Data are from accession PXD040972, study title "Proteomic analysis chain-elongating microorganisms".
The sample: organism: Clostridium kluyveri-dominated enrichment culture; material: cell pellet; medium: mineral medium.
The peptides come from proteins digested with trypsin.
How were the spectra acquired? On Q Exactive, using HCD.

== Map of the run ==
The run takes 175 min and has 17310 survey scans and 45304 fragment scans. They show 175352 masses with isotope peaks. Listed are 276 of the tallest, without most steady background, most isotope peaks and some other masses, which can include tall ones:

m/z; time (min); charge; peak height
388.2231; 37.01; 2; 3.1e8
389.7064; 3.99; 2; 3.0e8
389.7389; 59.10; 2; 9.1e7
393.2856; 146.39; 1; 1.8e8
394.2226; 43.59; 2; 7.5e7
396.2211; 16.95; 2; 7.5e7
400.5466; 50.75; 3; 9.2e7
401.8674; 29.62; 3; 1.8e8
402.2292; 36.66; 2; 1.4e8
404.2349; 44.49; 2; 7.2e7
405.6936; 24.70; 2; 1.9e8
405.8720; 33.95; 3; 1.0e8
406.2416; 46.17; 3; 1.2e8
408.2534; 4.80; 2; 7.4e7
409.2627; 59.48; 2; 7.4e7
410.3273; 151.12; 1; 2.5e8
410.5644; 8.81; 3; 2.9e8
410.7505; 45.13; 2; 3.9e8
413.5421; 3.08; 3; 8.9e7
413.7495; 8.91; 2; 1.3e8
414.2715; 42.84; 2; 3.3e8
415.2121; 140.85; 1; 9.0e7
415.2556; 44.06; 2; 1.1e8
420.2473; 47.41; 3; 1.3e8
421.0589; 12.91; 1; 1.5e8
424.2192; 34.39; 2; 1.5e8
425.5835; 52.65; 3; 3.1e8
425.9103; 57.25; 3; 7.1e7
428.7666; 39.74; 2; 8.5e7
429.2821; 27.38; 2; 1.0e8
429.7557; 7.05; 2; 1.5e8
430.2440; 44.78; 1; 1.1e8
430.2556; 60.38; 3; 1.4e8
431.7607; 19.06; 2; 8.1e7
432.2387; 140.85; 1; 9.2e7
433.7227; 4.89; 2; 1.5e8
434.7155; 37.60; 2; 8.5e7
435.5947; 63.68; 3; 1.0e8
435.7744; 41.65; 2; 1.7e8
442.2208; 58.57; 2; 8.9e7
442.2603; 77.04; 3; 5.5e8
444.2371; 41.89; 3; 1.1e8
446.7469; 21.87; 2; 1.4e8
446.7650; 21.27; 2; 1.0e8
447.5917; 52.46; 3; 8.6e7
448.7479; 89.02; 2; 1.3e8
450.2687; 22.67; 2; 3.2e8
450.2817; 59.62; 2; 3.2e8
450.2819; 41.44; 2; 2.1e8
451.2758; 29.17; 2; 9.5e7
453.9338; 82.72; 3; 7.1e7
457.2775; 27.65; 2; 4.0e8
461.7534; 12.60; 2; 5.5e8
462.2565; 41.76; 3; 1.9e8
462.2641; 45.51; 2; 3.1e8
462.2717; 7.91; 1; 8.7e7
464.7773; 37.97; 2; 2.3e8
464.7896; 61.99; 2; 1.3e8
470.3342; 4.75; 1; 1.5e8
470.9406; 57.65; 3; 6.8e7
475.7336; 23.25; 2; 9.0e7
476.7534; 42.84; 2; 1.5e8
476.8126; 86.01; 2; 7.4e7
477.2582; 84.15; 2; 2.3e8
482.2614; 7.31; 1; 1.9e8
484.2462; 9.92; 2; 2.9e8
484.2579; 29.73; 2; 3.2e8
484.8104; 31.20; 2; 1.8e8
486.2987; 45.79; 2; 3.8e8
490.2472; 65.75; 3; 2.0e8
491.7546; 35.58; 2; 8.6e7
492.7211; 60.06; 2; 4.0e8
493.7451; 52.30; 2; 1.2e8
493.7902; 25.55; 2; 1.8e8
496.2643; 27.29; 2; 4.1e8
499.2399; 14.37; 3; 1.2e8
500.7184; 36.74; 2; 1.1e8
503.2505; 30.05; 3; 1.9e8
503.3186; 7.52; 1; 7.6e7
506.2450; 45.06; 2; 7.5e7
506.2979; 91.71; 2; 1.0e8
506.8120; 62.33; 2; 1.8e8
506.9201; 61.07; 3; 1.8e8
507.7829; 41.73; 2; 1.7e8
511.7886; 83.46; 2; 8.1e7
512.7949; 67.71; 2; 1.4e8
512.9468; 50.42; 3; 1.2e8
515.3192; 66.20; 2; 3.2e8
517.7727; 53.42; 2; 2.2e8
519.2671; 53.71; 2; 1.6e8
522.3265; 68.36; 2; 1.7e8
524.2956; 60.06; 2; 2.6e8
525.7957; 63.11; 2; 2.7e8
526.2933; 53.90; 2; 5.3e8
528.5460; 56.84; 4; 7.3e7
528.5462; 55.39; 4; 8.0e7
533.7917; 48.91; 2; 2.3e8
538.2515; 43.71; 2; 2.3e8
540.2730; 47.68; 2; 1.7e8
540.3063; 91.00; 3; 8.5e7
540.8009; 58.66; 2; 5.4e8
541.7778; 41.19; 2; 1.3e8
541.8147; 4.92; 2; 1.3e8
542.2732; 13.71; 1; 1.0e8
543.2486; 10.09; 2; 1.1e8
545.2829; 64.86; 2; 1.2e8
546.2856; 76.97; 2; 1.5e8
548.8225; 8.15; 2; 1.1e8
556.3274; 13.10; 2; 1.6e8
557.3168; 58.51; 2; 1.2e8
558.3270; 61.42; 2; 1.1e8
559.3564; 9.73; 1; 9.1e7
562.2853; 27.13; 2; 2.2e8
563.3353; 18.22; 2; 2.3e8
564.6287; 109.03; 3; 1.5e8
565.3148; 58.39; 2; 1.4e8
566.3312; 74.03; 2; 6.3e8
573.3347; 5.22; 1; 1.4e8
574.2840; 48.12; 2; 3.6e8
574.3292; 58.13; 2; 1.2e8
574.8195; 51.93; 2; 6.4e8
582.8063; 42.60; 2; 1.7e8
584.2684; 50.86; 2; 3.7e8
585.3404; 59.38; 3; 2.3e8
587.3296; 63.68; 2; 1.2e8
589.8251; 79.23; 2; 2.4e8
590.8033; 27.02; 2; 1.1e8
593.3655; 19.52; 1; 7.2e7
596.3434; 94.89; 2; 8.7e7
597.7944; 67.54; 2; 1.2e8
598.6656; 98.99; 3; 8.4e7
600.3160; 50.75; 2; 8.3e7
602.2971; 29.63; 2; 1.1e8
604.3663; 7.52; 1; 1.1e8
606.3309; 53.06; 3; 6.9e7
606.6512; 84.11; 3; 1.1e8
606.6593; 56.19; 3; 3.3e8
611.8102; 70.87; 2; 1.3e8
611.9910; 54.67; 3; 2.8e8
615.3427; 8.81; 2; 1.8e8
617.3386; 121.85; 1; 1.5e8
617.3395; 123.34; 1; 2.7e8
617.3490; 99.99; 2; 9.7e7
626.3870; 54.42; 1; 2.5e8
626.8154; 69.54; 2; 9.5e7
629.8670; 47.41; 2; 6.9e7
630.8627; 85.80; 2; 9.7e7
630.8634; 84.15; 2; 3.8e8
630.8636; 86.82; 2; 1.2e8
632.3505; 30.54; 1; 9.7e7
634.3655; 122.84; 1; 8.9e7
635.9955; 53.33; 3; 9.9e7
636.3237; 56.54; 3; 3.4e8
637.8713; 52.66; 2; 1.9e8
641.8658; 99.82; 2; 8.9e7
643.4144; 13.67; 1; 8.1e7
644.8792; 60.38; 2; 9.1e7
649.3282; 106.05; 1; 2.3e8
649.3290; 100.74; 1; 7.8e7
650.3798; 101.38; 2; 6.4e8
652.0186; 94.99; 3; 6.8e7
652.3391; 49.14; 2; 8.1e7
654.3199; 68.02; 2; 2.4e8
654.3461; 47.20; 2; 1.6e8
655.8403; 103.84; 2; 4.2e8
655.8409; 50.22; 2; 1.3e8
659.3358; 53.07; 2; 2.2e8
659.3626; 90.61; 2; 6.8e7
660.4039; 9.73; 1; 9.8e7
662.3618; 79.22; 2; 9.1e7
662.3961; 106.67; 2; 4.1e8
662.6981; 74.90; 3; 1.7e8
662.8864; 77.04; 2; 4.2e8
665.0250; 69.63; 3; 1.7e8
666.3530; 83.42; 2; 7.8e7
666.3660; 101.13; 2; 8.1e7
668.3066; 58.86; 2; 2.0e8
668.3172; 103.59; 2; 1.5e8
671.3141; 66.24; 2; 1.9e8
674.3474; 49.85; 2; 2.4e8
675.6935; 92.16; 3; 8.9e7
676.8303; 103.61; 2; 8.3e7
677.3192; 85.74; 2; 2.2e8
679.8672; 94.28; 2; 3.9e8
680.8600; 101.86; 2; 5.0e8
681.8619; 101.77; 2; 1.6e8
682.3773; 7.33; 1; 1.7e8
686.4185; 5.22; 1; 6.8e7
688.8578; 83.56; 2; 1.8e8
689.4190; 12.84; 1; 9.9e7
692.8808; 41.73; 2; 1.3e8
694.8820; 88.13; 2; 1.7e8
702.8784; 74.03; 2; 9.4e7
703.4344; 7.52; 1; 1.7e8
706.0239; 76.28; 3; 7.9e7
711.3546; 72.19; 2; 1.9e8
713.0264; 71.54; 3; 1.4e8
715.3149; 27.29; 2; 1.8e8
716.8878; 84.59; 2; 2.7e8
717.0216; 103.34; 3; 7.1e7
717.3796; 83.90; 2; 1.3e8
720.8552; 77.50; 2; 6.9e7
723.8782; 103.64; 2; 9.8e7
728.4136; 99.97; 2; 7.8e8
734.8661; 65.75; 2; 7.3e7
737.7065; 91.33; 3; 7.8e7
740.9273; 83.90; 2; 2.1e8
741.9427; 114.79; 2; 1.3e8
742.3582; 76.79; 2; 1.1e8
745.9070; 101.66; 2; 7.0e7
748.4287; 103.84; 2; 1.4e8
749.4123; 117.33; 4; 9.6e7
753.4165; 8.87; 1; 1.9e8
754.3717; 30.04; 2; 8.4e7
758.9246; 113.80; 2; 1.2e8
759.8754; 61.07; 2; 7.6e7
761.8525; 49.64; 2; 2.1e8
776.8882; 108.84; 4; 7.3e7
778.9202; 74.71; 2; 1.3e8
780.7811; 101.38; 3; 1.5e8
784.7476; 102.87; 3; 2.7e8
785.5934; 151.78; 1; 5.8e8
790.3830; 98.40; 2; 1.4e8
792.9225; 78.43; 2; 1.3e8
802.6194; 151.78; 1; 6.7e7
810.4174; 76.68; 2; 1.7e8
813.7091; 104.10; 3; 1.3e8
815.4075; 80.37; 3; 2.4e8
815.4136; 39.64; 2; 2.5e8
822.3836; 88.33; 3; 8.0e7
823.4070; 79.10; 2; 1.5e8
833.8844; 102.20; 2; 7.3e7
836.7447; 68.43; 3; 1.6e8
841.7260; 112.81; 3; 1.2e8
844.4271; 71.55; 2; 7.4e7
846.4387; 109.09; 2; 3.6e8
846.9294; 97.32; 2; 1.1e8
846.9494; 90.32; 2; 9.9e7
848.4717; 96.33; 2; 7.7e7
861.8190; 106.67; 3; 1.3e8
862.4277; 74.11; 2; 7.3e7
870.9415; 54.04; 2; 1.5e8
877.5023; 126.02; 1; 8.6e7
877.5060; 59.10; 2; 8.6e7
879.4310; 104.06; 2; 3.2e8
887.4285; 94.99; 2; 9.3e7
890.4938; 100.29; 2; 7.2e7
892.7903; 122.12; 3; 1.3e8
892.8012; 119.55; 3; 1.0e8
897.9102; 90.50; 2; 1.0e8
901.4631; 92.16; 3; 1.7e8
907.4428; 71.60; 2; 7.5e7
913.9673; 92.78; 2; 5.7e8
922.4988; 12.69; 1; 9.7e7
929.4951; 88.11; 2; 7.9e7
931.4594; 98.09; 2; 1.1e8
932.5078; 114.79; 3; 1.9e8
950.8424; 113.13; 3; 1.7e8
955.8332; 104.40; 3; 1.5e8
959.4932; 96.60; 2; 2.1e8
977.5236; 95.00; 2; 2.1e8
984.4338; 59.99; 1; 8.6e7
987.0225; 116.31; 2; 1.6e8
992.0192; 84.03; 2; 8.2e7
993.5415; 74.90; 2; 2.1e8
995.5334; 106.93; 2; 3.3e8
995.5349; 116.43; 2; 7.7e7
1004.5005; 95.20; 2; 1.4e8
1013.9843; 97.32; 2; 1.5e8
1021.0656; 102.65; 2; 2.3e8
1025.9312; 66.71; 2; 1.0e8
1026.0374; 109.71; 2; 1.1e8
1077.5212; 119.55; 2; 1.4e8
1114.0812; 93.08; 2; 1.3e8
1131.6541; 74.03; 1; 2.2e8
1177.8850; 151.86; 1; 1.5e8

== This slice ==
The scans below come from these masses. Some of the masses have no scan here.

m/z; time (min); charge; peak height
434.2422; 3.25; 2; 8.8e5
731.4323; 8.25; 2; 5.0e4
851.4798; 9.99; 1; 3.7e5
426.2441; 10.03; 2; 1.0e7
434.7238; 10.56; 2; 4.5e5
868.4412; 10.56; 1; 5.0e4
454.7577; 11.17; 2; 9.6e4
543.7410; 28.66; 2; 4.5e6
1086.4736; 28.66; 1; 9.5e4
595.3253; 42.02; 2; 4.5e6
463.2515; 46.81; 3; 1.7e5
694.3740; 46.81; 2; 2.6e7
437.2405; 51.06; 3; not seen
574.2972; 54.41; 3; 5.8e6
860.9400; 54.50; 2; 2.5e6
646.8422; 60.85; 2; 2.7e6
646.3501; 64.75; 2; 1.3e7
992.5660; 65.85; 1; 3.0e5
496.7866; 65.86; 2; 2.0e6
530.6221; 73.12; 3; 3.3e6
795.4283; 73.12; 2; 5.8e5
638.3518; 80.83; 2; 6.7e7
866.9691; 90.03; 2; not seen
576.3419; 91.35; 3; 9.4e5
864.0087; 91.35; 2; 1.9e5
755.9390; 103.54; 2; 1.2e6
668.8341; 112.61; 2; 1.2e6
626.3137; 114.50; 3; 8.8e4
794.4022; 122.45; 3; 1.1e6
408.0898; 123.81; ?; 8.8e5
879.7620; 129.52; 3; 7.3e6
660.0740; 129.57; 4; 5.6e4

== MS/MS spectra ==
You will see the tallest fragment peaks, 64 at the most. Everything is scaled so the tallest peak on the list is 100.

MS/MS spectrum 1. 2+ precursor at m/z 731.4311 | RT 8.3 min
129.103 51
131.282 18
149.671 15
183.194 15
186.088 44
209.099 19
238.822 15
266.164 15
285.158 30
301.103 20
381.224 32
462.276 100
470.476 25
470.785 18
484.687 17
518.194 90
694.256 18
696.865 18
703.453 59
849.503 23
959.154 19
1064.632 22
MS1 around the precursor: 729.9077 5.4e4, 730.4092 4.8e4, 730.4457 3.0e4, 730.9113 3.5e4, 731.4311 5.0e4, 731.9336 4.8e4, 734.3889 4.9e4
Interpretation: GQVLSKPGSVKPHK (highly likely)
Peak assignments: y1-18 at 129.103, b2 at 186.088, y3 at 381.224, b3 at 285.158, y8 at 849.503, y10 at 1064.632, y2-18 at 266.164

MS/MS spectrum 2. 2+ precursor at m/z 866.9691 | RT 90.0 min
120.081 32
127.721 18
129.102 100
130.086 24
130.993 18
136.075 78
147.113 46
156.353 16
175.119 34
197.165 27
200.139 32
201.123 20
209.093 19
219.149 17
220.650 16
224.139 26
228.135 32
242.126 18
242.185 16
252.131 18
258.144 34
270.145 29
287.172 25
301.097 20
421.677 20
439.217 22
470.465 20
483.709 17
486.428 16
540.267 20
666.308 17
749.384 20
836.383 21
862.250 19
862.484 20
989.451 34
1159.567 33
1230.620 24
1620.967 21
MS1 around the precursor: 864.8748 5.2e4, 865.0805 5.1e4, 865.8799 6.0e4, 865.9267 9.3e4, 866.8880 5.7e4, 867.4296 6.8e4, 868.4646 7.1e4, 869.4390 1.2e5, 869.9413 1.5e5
Interpretation: KLFLAGIGSAAYTYEK as its M+1 isotope (highly likely)
Peak assignments: y1-18 at 129.102, imm(Y) at 136.075, y1 at 147.113, y9 at 989.451, y2-18 at 258.144, y11 at 1159.567, imm(F) at 120.081, internal GIG at 228.135, y12 at 1230.620, y1-17 at 130.086, y3 at 439.217, y4 at 540.267, b2 at 242.185

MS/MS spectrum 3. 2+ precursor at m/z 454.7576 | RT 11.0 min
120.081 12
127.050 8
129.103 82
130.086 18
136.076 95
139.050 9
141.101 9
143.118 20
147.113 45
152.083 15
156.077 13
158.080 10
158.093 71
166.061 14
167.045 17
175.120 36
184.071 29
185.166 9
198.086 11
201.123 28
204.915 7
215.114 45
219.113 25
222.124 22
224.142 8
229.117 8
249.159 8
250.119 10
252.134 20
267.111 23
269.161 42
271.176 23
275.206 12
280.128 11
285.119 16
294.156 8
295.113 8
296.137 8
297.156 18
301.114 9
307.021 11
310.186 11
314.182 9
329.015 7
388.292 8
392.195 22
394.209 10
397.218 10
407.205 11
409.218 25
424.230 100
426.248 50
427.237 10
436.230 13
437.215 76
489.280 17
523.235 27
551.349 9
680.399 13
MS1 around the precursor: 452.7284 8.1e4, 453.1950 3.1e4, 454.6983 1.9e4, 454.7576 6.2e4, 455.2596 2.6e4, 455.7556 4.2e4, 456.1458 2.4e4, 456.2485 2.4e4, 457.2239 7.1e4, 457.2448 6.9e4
Interpretation: VEEYLKK (more likely than not)
Peak assignments: imm(Y) at 136.076, y1-18 at 129.103, y1 at 147.113, a2 at 201.123, y1-17 at 130.086, y5 at 680.399, y2 at 275.206, y4 at 551.349, y3 at 388.292, b2 at 229.117

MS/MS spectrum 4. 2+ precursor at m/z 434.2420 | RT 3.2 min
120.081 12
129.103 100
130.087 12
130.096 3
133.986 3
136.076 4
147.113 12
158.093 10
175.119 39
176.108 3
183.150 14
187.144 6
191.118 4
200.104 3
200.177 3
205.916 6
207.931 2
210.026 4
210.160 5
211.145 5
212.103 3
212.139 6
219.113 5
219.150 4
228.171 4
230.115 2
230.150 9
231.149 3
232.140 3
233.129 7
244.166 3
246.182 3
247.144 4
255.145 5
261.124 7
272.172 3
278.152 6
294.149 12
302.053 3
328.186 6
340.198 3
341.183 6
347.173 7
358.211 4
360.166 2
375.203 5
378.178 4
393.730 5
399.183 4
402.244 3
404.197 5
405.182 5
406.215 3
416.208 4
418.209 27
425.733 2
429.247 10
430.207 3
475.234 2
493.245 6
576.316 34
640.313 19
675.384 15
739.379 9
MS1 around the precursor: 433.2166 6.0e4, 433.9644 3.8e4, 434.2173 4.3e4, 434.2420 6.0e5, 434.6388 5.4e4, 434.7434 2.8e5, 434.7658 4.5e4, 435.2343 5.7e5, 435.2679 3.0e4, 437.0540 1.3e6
Interpretation: KVFAQM(ox)K (almost certain)
Peak assignments: y1-18 at 129.103, y5-64 at 576.316, y5 at 640.313, y6-64 at 675.384, y1-17 at 130.087, imm(F) at 120.081, y2 at 294.149, y1 at 147.113, b4-17 at 429.247, y6 at 739.379, y2-64 at 230.150, internal FAQ at 347.173, y4 at 493.245, b2-17 at 211.145, y3-17 at 405.182, y3-18 at 404.197, b2-18 at 210.160, b3-17 at 358.211, b2 at 228.171, prec-64(2+) at 402.244, a2 at 200.177, prec-17(2+) at 425.733, y4-18 at 475.234

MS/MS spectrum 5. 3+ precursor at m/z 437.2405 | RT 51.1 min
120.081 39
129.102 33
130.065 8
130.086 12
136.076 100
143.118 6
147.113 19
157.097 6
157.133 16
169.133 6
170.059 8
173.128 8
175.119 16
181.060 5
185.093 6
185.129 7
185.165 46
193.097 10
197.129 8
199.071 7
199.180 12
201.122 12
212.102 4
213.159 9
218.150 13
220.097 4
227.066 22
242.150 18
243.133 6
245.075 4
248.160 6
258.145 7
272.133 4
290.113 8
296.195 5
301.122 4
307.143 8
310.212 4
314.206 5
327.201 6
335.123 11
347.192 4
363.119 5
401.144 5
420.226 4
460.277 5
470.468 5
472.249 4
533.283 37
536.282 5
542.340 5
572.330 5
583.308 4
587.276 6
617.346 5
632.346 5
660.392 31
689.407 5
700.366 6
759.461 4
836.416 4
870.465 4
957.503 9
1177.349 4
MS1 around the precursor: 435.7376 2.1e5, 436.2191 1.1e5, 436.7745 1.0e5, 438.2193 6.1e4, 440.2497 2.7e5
Interpretation: AAIPSGLLDSHTK (highly likely)
Peak assignments: y1-18 at 129.102, y1 at 147.113, y1-17 at 130.086, y9 at 957.503, y2 at 248.160, y5 at 587.276, y6 at 700.366, y4 at 472.249, y8 at 870.465

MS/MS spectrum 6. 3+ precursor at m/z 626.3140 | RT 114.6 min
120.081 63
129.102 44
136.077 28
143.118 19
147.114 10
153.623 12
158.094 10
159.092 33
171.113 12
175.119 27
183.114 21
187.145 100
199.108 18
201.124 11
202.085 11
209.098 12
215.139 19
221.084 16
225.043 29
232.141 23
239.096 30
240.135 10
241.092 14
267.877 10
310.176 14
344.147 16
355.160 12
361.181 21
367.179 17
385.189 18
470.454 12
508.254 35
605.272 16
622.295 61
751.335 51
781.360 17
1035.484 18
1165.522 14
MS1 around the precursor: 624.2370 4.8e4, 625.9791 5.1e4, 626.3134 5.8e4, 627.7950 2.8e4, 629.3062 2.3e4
Interpretation: TLPTWLEGNIENFEGR as its M+1 isotope (almost certain)
Peak assignments: a2 at 187.145, imm(F) at 120.081, y5 at 622.295, y6 at 751.335, y4 at 508.254, imm(W) at 159.092, y1 at 175.119, y2 at 232.141, y3 at 361.181, b2 at 215.139, y9 at 1035.484, internal PTW at 385.189, internal PT at 199.108, internal PTW-18 at 367.179, y5-17 at 605.272, internal PT-28 at 171.113, y1-17 at 158.094

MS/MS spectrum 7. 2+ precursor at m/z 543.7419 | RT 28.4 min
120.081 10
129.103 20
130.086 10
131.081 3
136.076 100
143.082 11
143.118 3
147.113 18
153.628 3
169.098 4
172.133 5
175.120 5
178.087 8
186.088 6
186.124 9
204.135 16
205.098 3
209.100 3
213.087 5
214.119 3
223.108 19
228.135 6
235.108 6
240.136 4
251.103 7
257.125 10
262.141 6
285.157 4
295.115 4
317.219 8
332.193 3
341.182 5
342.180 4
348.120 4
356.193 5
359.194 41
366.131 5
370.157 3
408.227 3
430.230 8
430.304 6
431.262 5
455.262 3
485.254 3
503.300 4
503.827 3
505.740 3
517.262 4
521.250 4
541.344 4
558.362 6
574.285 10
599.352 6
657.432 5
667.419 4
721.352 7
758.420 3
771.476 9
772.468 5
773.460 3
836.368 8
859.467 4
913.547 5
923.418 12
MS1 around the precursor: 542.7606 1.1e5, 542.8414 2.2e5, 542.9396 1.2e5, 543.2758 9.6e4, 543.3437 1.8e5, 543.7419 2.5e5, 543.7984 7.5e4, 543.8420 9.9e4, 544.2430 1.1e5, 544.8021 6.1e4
Interpretation: YSDFGSAPDK (almost certain)
Peak assignments: imm(Y) at 136.076, y3 at 359.194, y1-18 at 129.103, a2 at 223.108, y1 at 147.113, y9 at 923.418, y6 at 574.285, y1-17 at 130.086, imm(F) at 120.081, y4 at 430.230, y7 at 721.352, b2 at 251.103, y2 at 262.141, internal PD at 213.087, y3-18 at 341.182, b3 at 366.131, b3-18 at 348.120, y5 at 517.262, internal AP at 169.098, internal FG at 205.098

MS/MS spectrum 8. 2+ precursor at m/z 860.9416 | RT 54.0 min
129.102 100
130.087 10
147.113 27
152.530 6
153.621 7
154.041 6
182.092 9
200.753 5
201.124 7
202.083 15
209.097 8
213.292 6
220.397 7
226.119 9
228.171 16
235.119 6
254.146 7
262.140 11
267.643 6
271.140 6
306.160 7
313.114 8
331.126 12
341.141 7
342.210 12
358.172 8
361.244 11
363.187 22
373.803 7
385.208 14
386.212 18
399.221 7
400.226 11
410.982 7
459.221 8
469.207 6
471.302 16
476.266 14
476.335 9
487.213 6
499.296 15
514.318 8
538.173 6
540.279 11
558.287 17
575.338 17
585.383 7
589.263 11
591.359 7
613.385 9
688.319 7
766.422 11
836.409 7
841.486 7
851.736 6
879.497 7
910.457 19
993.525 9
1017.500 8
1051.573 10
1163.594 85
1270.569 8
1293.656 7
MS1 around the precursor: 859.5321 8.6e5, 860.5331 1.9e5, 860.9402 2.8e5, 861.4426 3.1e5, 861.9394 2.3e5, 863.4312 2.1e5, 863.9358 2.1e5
Interpretation: VKNSEPGVGYDVLTDK (almost certain)
Peak assignments: y1-18 at 129.102, y11 at 1163.594, y1 at 147.113, y3 at 363.187, y8 at 910.457, y5 at 575.338, b5 at 558.287, b2 at 228.171, y4 at 476.266, b3 at 342.210, internal NSE at 331.126, internal PGVGYD at 589.263, y2 at 262.140, b5-18 at 540.279, y1-17 at 130.087, internal NSE-18 at 313.114, internal KNSE at 459.221, y7-17 at 836.409

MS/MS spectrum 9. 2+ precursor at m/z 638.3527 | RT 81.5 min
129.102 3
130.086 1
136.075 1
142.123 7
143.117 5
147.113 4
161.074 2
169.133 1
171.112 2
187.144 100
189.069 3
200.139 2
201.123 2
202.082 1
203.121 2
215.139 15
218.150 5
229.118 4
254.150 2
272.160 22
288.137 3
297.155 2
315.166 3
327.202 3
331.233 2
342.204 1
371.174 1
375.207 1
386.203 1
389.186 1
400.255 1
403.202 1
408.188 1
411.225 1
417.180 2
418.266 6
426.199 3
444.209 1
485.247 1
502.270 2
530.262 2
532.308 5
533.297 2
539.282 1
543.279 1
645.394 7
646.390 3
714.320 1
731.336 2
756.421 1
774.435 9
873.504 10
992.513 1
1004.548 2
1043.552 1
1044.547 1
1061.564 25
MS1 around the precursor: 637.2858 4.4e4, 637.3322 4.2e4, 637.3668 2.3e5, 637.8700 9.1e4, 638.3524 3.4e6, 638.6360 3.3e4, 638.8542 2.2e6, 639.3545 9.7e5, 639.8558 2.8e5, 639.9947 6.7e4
Interpretation: TIGMVELNSIAK (almost certain)
Peak assignments: a2 at 187.144, y10 at 1061.564, b3 at 272.160, b2 at 215.139, y8 at 873.504, y7 at 774.435, y6 at 645.394, y4 at 418.266, y5 at 532.308, internal IG-28 at 143.117, y2 at 218.150, y1 at 147.113, internal VE at 229.118, internal GM at 189.069, y1-18 at 129.102, internal LNS at 315.166, internal GMV at 288.137, internal GM-28 at 161.074, internal GMVE at 417.180, y3 at 331.233, y9 at 1004.548, y2-17 at 201.123, internal LNS-18 at 297.155, y2-18 at 200.139, b5 at 502.270, b3-18 at 254.150, internal IG at 171.112, y10-17 at 1044.547, y1-17 at 130.086, internal ELNS at 444.209, internal VEL at 342.204, a4 at 375.207, y7-18 at 756.421, internal NSIA at 386.203, y10-18 at 1043.552, b4 at 403.202, y4-18 at 400.255, internal NS at 202.082

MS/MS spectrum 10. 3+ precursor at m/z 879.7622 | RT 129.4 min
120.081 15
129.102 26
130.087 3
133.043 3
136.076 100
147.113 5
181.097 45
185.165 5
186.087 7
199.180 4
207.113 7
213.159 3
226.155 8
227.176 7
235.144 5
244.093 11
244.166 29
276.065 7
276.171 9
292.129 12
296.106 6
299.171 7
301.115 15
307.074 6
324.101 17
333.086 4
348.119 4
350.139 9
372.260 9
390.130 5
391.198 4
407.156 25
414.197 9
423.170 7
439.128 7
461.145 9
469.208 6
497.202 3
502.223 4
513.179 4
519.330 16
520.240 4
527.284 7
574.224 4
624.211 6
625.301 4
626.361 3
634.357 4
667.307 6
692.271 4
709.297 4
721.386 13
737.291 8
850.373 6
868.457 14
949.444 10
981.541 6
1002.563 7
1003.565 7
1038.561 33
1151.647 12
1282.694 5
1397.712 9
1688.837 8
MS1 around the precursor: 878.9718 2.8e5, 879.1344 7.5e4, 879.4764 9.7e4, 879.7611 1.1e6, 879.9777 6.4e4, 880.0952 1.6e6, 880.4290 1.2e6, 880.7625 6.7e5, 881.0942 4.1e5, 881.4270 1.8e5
Interpretation: YC(cam)DGQILVYQDMLGLFSDFKPK (almost certain)
Peak assignments: imm(Y) at 136.076, y9 at 1038.561, y2 at 244.166, y1-18 at 129.102, internal YQD at 407.156, b2 at 324.101, y4 at 519.330, internal DGQ at 301.115, imm(F) at 120.081, y7 at 868.457, y6 at 721.386, y10 at 1151.647, internal YQ at 292.129, internal QD at 244.093, b8 at 949.444, internal FK at 276.171, internal DGQI at 414.197, y12 at 1397.712, y3 at 372.260, internal C(cam)DGQ at 461.145, y2-18 at 226.155, b6 at 737.291, y14 at 1688.837, internal IL at 227.176, internal GQI at 299.171, internal GQ at 186.087, b3 at 439.128, internal C(cam)D at 276.065, y8 at 981.541, b5 at 624.211, b7 at 850.373, a2 at 296.106, y1 at 147.113, y11 at 1282.694, internal LV-28 at 185.165, internal IL-28 at 199.180, y5 at 634.357, internal C(cam)DG at 333.086, internal VYQ at 391.198, a6 at 709.297, imm(C(cam)) at 133.043, internal LV at 213.159, internal FSDF at 497.202, y1-17 at 130.087

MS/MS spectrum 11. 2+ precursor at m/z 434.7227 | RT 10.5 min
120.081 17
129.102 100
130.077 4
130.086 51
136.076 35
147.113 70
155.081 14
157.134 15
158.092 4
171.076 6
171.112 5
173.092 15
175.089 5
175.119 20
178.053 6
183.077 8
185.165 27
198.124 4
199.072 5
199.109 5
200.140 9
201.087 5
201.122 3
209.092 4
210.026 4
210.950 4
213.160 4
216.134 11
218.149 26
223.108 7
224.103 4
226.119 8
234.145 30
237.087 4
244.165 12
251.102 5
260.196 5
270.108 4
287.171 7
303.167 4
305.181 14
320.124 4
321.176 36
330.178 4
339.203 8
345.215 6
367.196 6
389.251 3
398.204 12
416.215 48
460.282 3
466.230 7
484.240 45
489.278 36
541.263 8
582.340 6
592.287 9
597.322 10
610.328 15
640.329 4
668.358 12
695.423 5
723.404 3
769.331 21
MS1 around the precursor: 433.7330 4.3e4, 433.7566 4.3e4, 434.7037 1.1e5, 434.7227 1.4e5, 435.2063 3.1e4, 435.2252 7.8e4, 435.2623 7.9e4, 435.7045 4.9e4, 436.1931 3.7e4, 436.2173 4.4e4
Interpretation: EAAIYSSK (almost certain)
Peak assignments: y1-18 at 129.102, y1 at 147.113, y1-17 at 130.086, y4 at 484.240, y3 at 321.176, imm(Y) at 136.076, y2 at 234.145, a2 at 173.092, y6 at 668.358, y2-18 at 216.134, y5 at 597.322, b2-18 at 183.077, y4-18 at 466.230, b4-18 at 367.196, b2 at 201.087, y3-18 at 303.167

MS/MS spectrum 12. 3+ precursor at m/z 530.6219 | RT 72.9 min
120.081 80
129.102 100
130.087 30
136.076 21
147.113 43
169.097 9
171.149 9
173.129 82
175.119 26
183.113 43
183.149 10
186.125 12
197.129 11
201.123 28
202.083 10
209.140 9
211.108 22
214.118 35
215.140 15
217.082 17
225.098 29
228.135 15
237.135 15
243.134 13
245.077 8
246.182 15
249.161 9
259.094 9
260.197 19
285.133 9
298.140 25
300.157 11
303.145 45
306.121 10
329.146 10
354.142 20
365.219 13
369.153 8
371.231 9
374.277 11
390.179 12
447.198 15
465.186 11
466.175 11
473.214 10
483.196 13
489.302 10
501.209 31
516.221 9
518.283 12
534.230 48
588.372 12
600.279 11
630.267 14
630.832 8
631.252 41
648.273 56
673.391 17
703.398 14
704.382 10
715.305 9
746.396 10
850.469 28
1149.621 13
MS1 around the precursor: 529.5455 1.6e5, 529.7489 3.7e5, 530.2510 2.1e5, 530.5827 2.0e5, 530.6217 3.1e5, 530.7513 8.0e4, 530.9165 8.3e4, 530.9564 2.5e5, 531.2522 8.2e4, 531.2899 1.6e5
Interpretation: GGVVQGEIFDVDKVK (almost certain)
Peak assignments: y1-18 at 129.102, imm(F) at 120.081, y1 at 147.113, b3 at 214.118, y1-17 at 130.087, y7 at 850.469, y2 at 246.182, y6 at 703.398, y10 at 1149.621, a3 at 186.125, y5 at 588.372, internal GEI at 300.157, y3 at 374.277, y4 at 489.302, y11-17(2+) at 630.832

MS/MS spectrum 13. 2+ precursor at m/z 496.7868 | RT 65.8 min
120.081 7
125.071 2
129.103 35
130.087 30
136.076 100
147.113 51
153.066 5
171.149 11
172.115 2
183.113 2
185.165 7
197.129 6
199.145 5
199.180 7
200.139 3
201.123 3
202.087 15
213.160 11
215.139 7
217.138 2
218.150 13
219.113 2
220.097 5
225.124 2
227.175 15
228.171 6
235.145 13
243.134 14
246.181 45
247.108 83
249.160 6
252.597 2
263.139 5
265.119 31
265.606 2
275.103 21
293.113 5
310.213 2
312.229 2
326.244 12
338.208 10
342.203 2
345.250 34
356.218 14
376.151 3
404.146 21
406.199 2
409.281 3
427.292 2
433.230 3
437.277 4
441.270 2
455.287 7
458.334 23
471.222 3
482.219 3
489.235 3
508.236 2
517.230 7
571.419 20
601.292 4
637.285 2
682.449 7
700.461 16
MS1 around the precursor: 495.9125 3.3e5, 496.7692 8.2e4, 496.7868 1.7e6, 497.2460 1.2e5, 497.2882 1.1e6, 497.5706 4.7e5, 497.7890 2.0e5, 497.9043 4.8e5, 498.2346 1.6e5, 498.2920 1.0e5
Interpretation: EYELIVVK (almost certain)
Peak assignments: imm(Y) at 136.076, y1 at 147.113, y2 at 246.181, y1-18 at 129.103, y3 at 345.250, a2 at 265.119, y1-17 at 130.087, y4 at 458.334, b2-18 at 275.103, b3-18 at 404.146, y5 at 571.419, y6 at 700.461, internal LI at 227.175, internal ELI at 356.218, internal EL at 243.134, internal LIV at 326.244, internal IV at 213.160, internal VV-28 at 171.149, internal ELI-18 at 338.208, internal EL-28 at 215.139, internal IV-28 at 185.165, y6-18 at 682.449, b4-18 at 517.230, internal ELIV at 455.287, internal LI-28 at 199.180, y2-18 at 228.171, internal VV at 199.145, b2 at 293.113, internal IVV at 312.229, internal EL-18 at 225.124, internal YEL at 406.199

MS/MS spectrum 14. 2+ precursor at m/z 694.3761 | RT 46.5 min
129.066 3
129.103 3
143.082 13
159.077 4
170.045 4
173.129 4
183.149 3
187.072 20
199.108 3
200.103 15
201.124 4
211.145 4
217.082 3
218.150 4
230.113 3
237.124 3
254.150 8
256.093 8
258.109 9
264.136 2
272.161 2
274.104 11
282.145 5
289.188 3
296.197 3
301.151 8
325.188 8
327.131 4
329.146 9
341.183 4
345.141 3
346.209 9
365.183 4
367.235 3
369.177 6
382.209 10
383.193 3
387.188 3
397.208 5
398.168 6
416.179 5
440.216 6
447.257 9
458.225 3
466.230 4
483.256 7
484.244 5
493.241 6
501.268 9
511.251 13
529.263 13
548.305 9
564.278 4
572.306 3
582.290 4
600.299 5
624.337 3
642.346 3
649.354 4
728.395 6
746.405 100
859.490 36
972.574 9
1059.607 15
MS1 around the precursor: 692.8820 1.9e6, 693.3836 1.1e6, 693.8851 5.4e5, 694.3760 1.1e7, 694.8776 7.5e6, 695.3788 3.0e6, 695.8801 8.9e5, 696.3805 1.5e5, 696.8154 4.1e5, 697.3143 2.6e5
Interpretation: AAGESIIPTTTGAAK (almost certain)
Peak assignments: y8 at 746.405, y9 at 859.490, internal GE at 187.072, y11 at 1059.607, b3 at 200.103, b6 at 529.263, b6-18 at 511.251, b2 at 143.082, internal GES at 274.104, y4 at 346.209, y10 at 972.574, y6 at 548.305, y5 at 447.257, a6 at 501.268, b4 at 329.146, internal AGE at 258.109, a4 at 301.151, internal GES-18 at 256.093, y8-18 at 728.395, b5-18 at 398.168, b5 at 416.179, y7 at 649.354, y2-17 at 201.124, internal IP at 211.145, internal TG at 159.077, y2 at 218.150, internal GESI at 387.188, internal IP-28 at 183.149, y1-18 at 129.103, internal ES at 217.082, internal AGES at 345.141, b7 at 642.346, internal AG at 129.066, internal PTTTG at 458.225, y3 at 289.188, internal PT at 199.108, b7-18 at 624.337, internal TGA at 230.113, y3-17 at 272.161

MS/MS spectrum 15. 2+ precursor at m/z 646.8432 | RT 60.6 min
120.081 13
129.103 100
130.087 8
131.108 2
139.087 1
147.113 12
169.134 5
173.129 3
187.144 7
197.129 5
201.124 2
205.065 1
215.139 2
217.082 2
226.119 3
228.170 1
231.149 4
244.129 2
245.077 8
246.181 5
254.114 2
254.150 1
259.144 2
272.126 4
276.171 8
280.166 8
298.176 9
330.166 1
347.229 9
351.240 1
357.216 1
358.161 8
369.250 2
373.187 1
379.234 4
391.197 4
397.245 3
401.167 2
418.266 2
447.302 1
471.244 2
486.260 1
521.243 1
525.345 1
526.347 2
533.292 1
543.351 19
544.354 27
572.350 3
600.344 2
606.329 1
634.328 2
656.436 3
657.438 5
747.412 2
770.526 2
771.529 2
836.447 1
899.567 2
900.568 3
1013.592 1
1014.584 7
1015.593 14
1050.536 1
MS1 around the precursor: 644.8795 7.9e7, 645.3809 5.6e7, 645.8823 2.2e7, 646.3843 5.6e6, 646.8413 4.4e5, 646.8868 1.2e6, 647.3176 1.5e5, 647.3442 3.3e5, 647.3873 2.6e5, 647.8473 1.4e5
Compared with scan 9, the neutral mass is about 16.98 Da heavier. The peaks in common include that scan's b2, y1 and y4.
Interpretation: TIGM(ox)VELN(deam)SIAK (more likely than not)
Peak assignments: y1-18 at 129.103, y1 at 147.113, y1-17 at 130.087, a2 at 187.144, b2-18 at 197.129, y2-17 at 201.124, y4 at 418.266, b2 at 215.139, y5 at 533.292, b3-18 at 254.150

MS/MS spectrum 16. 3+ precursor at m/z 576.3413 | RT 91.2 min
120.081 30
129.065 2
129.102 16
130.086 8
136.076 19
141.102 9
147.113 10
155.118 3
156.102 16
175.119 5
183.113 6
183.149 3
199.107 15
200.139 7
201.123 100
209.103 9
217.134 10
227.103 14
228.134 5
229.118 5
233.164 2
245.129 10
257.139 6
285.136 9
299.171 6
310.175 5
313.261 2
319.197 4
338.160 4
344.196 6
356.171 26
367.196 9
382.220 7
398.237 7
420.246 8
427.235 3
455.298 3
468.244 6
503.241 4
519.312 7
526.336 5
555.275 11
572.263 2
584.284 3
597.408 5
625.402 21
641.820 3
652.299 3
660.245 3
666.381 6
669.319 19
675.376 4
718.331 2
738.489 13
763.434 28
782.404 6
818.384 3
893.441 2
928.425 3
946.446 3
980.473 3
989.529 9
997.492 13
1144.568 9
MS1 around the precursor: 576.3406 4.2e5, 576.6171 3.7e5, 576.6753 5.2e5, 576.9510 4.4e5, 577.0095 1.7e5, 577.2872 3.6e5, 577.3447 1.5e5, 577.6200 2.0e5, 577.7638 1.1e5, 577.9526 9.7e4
Interpretation: KVNLAVLPEPFVTTAK (almost certain)
Peak assignments: y2-17 at 201.123, imm(F) at 120.081, y7 at 763.434, b6 at 625.402, y1-18 at 129.102, internal PE-28 at 199.107, internal PE at 227.103, b7 at 738.489, internal PF at 245.129, y1 at 147.113, internal PF-28 at 217.134, y9 at 989.529, y1-17 at 130.086, y4 at 420.246, internal VNLA at 398.237, y5 at 519.312, y2-18 at 200.139, y7(2+) at 382.220, internal PFV at 344.196, y6 at 666.381, internal NLA at 299.171, b5 at 526.336, a6 at 597.408, internal NL at 228.134, y3 at 319.197, b4 at 455.298

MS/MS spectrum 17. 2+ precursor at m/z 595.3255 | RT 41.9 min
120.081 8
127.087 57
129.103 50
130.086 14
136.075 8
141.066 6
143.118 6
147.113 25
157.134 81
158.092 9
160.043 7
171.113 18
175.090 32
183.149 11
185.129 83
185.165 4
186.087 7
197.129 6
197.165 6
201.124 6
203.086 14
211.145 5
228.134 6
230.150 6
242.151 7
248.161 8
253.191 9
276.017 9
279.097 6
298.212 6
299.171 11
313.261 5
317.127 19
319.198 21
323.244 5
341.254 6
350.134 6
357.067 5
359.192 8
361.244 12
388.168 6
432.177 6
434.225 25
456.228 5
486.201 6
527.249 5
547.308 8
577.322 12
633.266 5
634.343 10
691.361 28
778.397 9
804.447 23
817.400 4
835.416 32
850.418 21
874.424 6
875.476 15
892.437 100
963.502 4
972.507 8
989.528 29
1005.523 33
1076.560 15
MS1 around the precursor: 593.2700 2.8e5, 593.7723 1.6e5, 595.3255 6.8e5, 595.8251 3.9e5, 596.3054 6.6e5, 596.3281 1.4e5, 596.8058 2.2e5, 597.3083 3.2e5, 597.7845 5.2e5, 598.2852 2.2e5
Interpretation: IALGGGSSIDATK (almost certain)
Peak assignments: y10 at 892.437, b2 at 185.129, a2 at 157.134, y1-18 at 129.103, y11 at 1005.523, y9 at 835.416, y4 at 434.225, y1 at 147.113, y3 at 319.198, internal LG at 171.113, y12 at 1076.560, y1-17 at 130.086, internal ALGG at 299.171, y6 at 634.343, y8 at 778.397, y2 at 248.161, y5 at 547.308, internal ALG at 242.151, b3 at 298.212, internal LG-28 at 143.118, y10-18 at 874.424, internal LGG at 228.134, y2-18 at 230.150, internal SI at 201.124, y9-18 at 817.400

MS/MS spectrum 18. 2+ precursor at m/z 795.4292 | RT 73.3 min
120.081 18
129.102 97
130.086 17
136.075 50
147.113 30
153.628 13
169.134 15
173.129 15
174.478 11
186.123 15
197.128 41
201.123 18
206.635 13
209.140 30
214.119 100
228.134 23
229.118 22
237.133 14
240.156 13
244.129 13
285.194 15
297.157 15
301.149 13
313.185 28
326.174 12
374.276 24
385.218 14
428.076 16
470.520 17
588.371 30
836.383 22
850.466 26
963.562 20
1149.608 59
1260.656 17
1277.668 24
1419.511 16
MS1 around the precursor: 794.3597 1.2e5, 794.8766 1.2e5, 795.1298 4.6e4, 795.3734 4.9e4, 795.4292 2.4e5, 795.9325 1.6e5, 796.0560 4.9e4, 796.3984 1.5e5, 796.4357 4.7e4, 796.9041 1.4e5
Same neutral mass as scan 12, at another charge and at about the same time. Shared peaks include scan 12's b3, y1, y3, y5, y7 and y10.
Interpretation: GGVVQGEIFDVDKVK (almost certain)
Peak assignments: b3 at 214.119, y1-18 at 129.102, y10 at 1149.608, y1 at 147.113, y5 at 588.371, b4 at 313.185, y7 at 850.466, y11 at 1277.668, y3 at 374.276, internal VQ at 228.134, imm(F) at 120.081, y1-17 at 130.086, y11-17 at 1260.656, a4 at 285.194, a3 at 186.123, internal DK at 244.129

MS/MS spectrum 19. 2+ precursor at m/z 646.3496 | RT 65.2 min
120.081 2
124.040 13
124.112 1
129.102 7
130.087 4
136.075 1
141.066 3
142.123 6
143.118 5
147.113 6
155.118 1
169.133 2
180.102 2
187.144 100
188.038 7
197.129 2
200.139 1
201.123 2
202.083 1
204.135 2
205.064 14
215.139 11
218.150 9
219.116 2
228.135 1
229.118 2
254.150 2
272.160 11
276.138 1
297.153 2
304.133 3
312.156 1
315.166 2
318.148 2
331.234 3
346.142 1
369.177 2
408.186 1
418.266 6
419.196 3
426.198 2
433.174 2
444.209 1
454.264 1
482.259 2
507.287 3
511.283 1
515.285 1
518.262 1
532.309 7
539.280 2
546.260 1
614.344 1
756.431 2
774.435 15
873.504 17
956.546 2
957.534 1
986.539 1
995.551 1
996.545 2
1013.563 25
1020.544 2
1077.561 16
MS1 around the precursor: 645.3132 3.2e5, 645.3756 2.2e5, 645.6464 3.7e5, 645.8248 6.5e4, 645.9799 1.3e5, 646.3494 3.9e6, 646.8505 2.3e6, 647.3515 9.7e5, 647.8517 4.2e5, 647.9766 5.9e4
Relative to scan 9, this peptide measures about 15.99 Da heavier. Shared peaks include scan 9's b3, y1, y2, y3, y4, y5, y7 and y8. Shifted by that mass: scan 9's b4 to 419.196, b5 to 518.262, y9 to 1020.544, y10 to 1077.561.
Interpretation: TIGM(ox)VELNSIAK (almost certain)
Peak assignments: a2 at 187.144, y10-64 at 1013.563, y8 at 873.504, y10 at 1077.561, y7 at 774.435, internal GM(ox) at 205.064, b3 at 272.160, b2 at 215.139, y2 at 218.150, y1-18 at 129.102, y5 at 532.309, y4 at 418.266, y1 at 147.113, y1-17 at 130.087, internal GM(ox)V at 304.133, b4 at 419.196, y10-64(2+) at 507.287, y3 at 331.234, internal LNS at 315.166, b3-18 at 254.150, internal VE at 229.118, y2-17 at 201.123, y7-18 at 756.431, internal IGM(ox) at 318.148, y9 at 1020.544, internal GM(ox)VE at 433.174, y9-64 at 956.546, internal LNS-18 at 297.153, y10(2+) at 539.280, b2-18 at 197.129, y2-18 at 200.139, b5-64 at 454.264, y5-17 at 515.285, internal LN at 228.135, internal ELNS at 444.209, b5 at 518.262, internal NS at 202.083

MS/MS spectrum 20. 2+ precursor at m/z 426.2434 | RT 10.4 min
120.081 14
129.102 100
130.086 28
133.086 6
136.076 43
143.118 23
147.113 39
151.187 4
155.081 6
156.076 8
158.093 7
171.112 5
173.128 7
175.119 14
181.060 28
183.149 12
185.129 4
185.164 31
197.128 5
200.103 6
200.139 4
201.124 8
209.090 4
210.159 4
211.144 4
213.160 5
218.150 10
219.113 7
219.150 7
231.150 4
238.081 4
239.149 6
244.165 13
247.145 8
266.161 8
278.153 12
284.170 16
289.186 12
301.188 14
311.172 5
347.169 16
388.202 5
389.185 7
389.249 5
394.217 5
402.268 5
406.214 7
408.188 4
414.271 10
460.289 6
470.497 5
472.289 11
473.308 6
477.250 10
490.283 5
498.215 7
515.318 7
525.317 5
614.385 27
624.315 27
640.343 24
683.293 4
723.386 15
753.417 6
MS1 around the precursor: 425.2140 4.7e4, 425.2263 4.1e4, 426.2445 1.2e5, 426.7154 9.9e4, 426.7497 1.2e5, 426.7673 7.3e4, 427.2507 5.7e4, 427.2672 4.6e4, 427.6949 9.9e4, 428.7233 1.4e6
Relative to scan 4, the neutral mass is about 16.00 Da lighter. Recurring here: scan 4's y1. Moved by the same mass: scan 4's y2 to 278.153, y4 to 477.250, y5 to 624.315, y6 to 723.386.
Interpretation: KVFAQMK (almost certain)
Peak assignments: y1-18 at 129.102, y1 at 147.113, y1-17 at 130.086, y5 at 624.315, internal FAQ at 347.169, y6 at 723.386, imm(F) at 120.081, y2 at 278.153, y4 at 477.250, y3 at 406.214, y3-17 at 389.185, y3-18 at 388.202, b2-17 at 211.144, b2-18 at 210.159

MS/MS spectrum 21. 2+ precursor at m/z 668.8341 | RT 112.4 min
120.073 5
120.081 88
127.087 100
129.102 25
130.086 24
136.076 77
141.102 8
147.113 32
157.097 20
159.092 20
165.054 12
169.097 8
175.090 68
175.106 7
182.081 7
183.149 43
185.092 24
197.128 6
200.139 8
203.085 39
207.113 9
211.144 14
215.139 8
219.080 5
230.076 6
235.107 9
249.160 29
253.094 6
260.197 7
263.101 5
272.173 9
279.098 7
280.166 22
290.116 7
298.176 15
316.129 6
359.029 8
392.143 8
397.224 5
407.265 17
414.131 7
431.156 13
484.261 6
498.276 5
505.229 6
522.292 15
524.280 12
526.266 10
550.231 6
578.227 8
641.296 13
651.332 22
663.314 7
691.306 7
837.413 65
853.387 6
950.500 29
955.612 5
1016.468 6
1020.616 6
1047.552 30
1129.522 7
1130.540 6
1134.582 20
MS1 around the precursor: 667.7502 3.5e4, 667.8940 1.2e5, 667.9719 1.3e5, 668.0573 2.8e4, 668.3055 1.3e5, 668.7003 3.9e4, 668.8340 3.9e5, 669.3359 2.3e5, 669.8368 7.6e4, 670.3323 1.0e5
Interpretation: AMSPLWEDFIK (almost certain)
Peak assignments: imm(F) at 120.081, a2 at 175.090, y6 at 837.413, internal PL-28 at 183.149, b2 at 203.085, y1 at 147.113, y8 at 1047.552, y7 at 950.500, y1-18 at 129.102, internal SP at 185.092, y1-17 at 130.086, internal SPL-18 at 280.166, y5 at 651.332, y9 at 1134.582, internal SP-28 at 157.097, imm(W) at 159.092, y3 at 407.265, y4 at 522.292, internal SPL at 298.176, internal PL at 211.144, internal WED at 431.156, internal PLWED at 641.296, y8(2+) at 524.280, internal PLWE at 526.266, internal DF-28 at 235.107, internal EDF at 392.143, internal WEDF at 578.227, b3 at 290.116, y2 at 260.197, internal WE at 316.129, internal EDFI at 505.229, internal DF at 263.101, internal MS at 219.080, internal PLW at 397.224

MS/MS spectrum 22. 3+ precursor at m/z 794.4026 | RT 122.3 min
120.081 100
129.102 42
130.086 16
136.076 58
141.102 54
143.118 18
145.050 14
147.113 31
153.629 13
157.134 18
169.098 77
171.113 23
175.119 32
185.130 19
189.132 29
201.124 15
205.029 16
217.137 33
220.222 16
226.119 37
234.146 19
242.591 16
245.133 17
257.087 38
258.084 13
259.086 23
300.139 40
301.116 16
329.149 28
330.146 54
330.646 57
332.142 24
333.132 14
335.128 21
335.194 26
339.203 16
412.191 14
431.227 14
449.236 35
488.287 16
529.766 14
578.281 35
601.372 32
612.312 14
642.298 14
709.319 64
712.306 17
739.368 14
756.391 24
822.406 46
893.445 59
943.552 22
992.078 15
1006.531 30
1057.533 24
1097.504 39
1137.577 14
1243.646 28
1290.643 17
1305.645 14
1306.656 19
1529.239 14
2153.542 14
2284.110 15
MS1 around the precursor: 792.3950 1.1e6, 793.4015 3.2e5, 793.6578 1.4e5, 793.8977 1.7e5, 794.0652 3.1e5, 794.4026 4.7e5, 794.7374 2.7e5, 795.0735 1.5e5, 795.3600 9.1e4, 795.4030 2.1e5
Interpretation: LGSGNLDVFATPAMIALMENTSK as its M+1 isotope (almost certain)
Peak assignments: imm(F) at 120.081, y6 at 709.319, y8 at 893.445, y7 at 822.406, y1-18 at 129.102, internal PAM at 300.139, y4 at 449.236, y5 at 578.281, y1 at 147.113, y9 at 1006.531, b13 at 1243.646, y3 at 335.194, b11-18 at 1057.533, b8 at 756.391, b2 at 171.113, y12+i at 1306.656, y2 at 234.146, a2 at 143.118, y1-17 at 130.086, y10 at 1137.577, y14(2+) at 739.368, y4-18 at 431.227, y12 at 1305.645

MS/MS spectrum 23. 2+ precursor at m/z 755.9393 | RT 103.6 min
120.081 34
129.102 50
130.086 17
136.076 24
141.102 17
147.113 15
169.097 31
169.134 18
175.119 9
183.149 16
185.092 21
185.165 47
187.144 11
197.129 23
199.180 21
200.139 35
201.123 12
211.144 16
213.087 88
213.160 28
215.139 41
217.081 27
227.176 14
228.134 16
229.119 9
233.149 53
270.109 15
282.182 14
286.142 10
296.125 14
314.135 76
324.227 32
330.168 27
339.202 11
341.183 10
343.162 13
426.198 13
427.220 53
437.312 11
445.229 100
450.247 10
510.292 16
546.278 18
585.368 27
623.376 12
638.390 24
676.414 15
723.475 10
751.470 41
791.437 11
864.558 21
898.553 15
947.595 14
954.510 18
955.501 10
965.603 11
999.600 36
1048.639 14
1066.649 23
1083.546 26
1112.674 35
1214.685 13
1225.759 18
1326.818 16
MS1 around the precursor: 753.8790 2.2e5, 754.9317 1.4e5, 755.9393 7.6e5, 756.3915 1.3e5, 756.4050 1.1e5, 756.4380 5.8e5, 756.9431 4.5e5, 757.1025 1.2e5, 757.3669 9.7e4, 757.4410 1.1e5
Interpretation: KLDAPILLTTPDTL (highly likely)
Peak assignments: y4 at 445.229, internal TPD at 314.135, y4-18 at 427.220, y2 at 233.149, b7 at 751.470, y2-18 at 215.139, internal PIL at 324.227, y3-18 at 330.168, b6 at 638.390, b10 at 1066.649, b8 at 864.558, y5 at 546.278, internal TPD-18 at 296.125, internal API at 282.182, b10-18 at 1048.639, b9-18 at 947.595, internal PILL at 437.312, b9 at 965.603, b3-18 at 339.202, a7 at 723.475

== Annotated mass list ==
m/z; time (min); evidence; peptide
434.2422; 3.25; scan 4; KVFAQM(ox)K
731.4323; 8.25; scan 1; GQVLSKPGSVKPHK
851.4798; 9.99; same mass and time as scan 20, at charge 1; KVFAQMK
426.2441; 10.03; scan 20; KVFAQMK
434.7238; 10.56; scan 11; EAAIYSSK
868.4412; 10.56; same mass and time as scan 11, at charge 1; EAAIYSSK
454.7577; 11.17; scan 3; VEEYLKK (uncertain)
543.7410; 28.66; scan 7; YSDFGSAPDK
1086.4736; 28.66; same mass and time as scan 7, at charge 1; YSDFGSAPDK
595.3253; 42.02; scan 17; IALGGGSSIDATK
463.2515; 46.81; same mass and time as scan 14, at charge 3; AAGESIIPTTTGAAK
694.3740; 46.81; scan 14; AAGESIIPTTTGAAK
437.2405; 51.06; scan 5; AAIPSGLLDSHTK
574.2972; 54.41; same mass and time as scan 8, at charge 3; VKNSEPGVGYDVLTDK
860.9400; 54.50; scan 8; VKNSEPGVGYDVLTDK
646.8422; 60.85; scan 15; TIGM(ox)VELN(deam)SIAK (uncertain)
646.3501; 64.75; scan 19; TIGM(ox)VELNSIAK
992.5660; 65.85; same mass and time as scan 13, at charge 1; EYELIVVK
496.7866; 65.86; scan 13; EYELIVVK
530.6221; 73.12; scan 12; GGVVQGEIFDVDKVK
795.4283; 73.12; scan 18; GGVVQGEIFDVDKVK
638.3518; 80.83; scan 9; TIGMVELNSIAK
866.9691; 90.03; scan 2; KLFLAGIGSAAYTYEK as its M+1 isotope
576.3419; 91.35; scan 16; KVNLAVLPEPFVTTAK
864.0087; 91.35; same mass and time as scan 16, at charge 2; KVNLAVLPEPFVTTAK
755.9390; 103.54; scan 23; KLDAPILLTTPDTL
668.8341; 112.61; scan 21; AMSPLWEDFIK
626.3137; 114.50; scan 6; TLPTWLEGNIENFEGR as its M+1 isotope
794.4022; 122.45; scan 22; LGSGNLDVFATPAMIALMENTSK as its M+1 isotope
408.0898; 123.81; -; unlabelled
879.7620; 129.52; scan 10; YC(cam)DGQILVYQDMLGLFSDFKPK
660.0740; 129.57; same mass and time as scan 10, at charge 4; YC(cam)DGQILVYQDMLGLFSDFKPK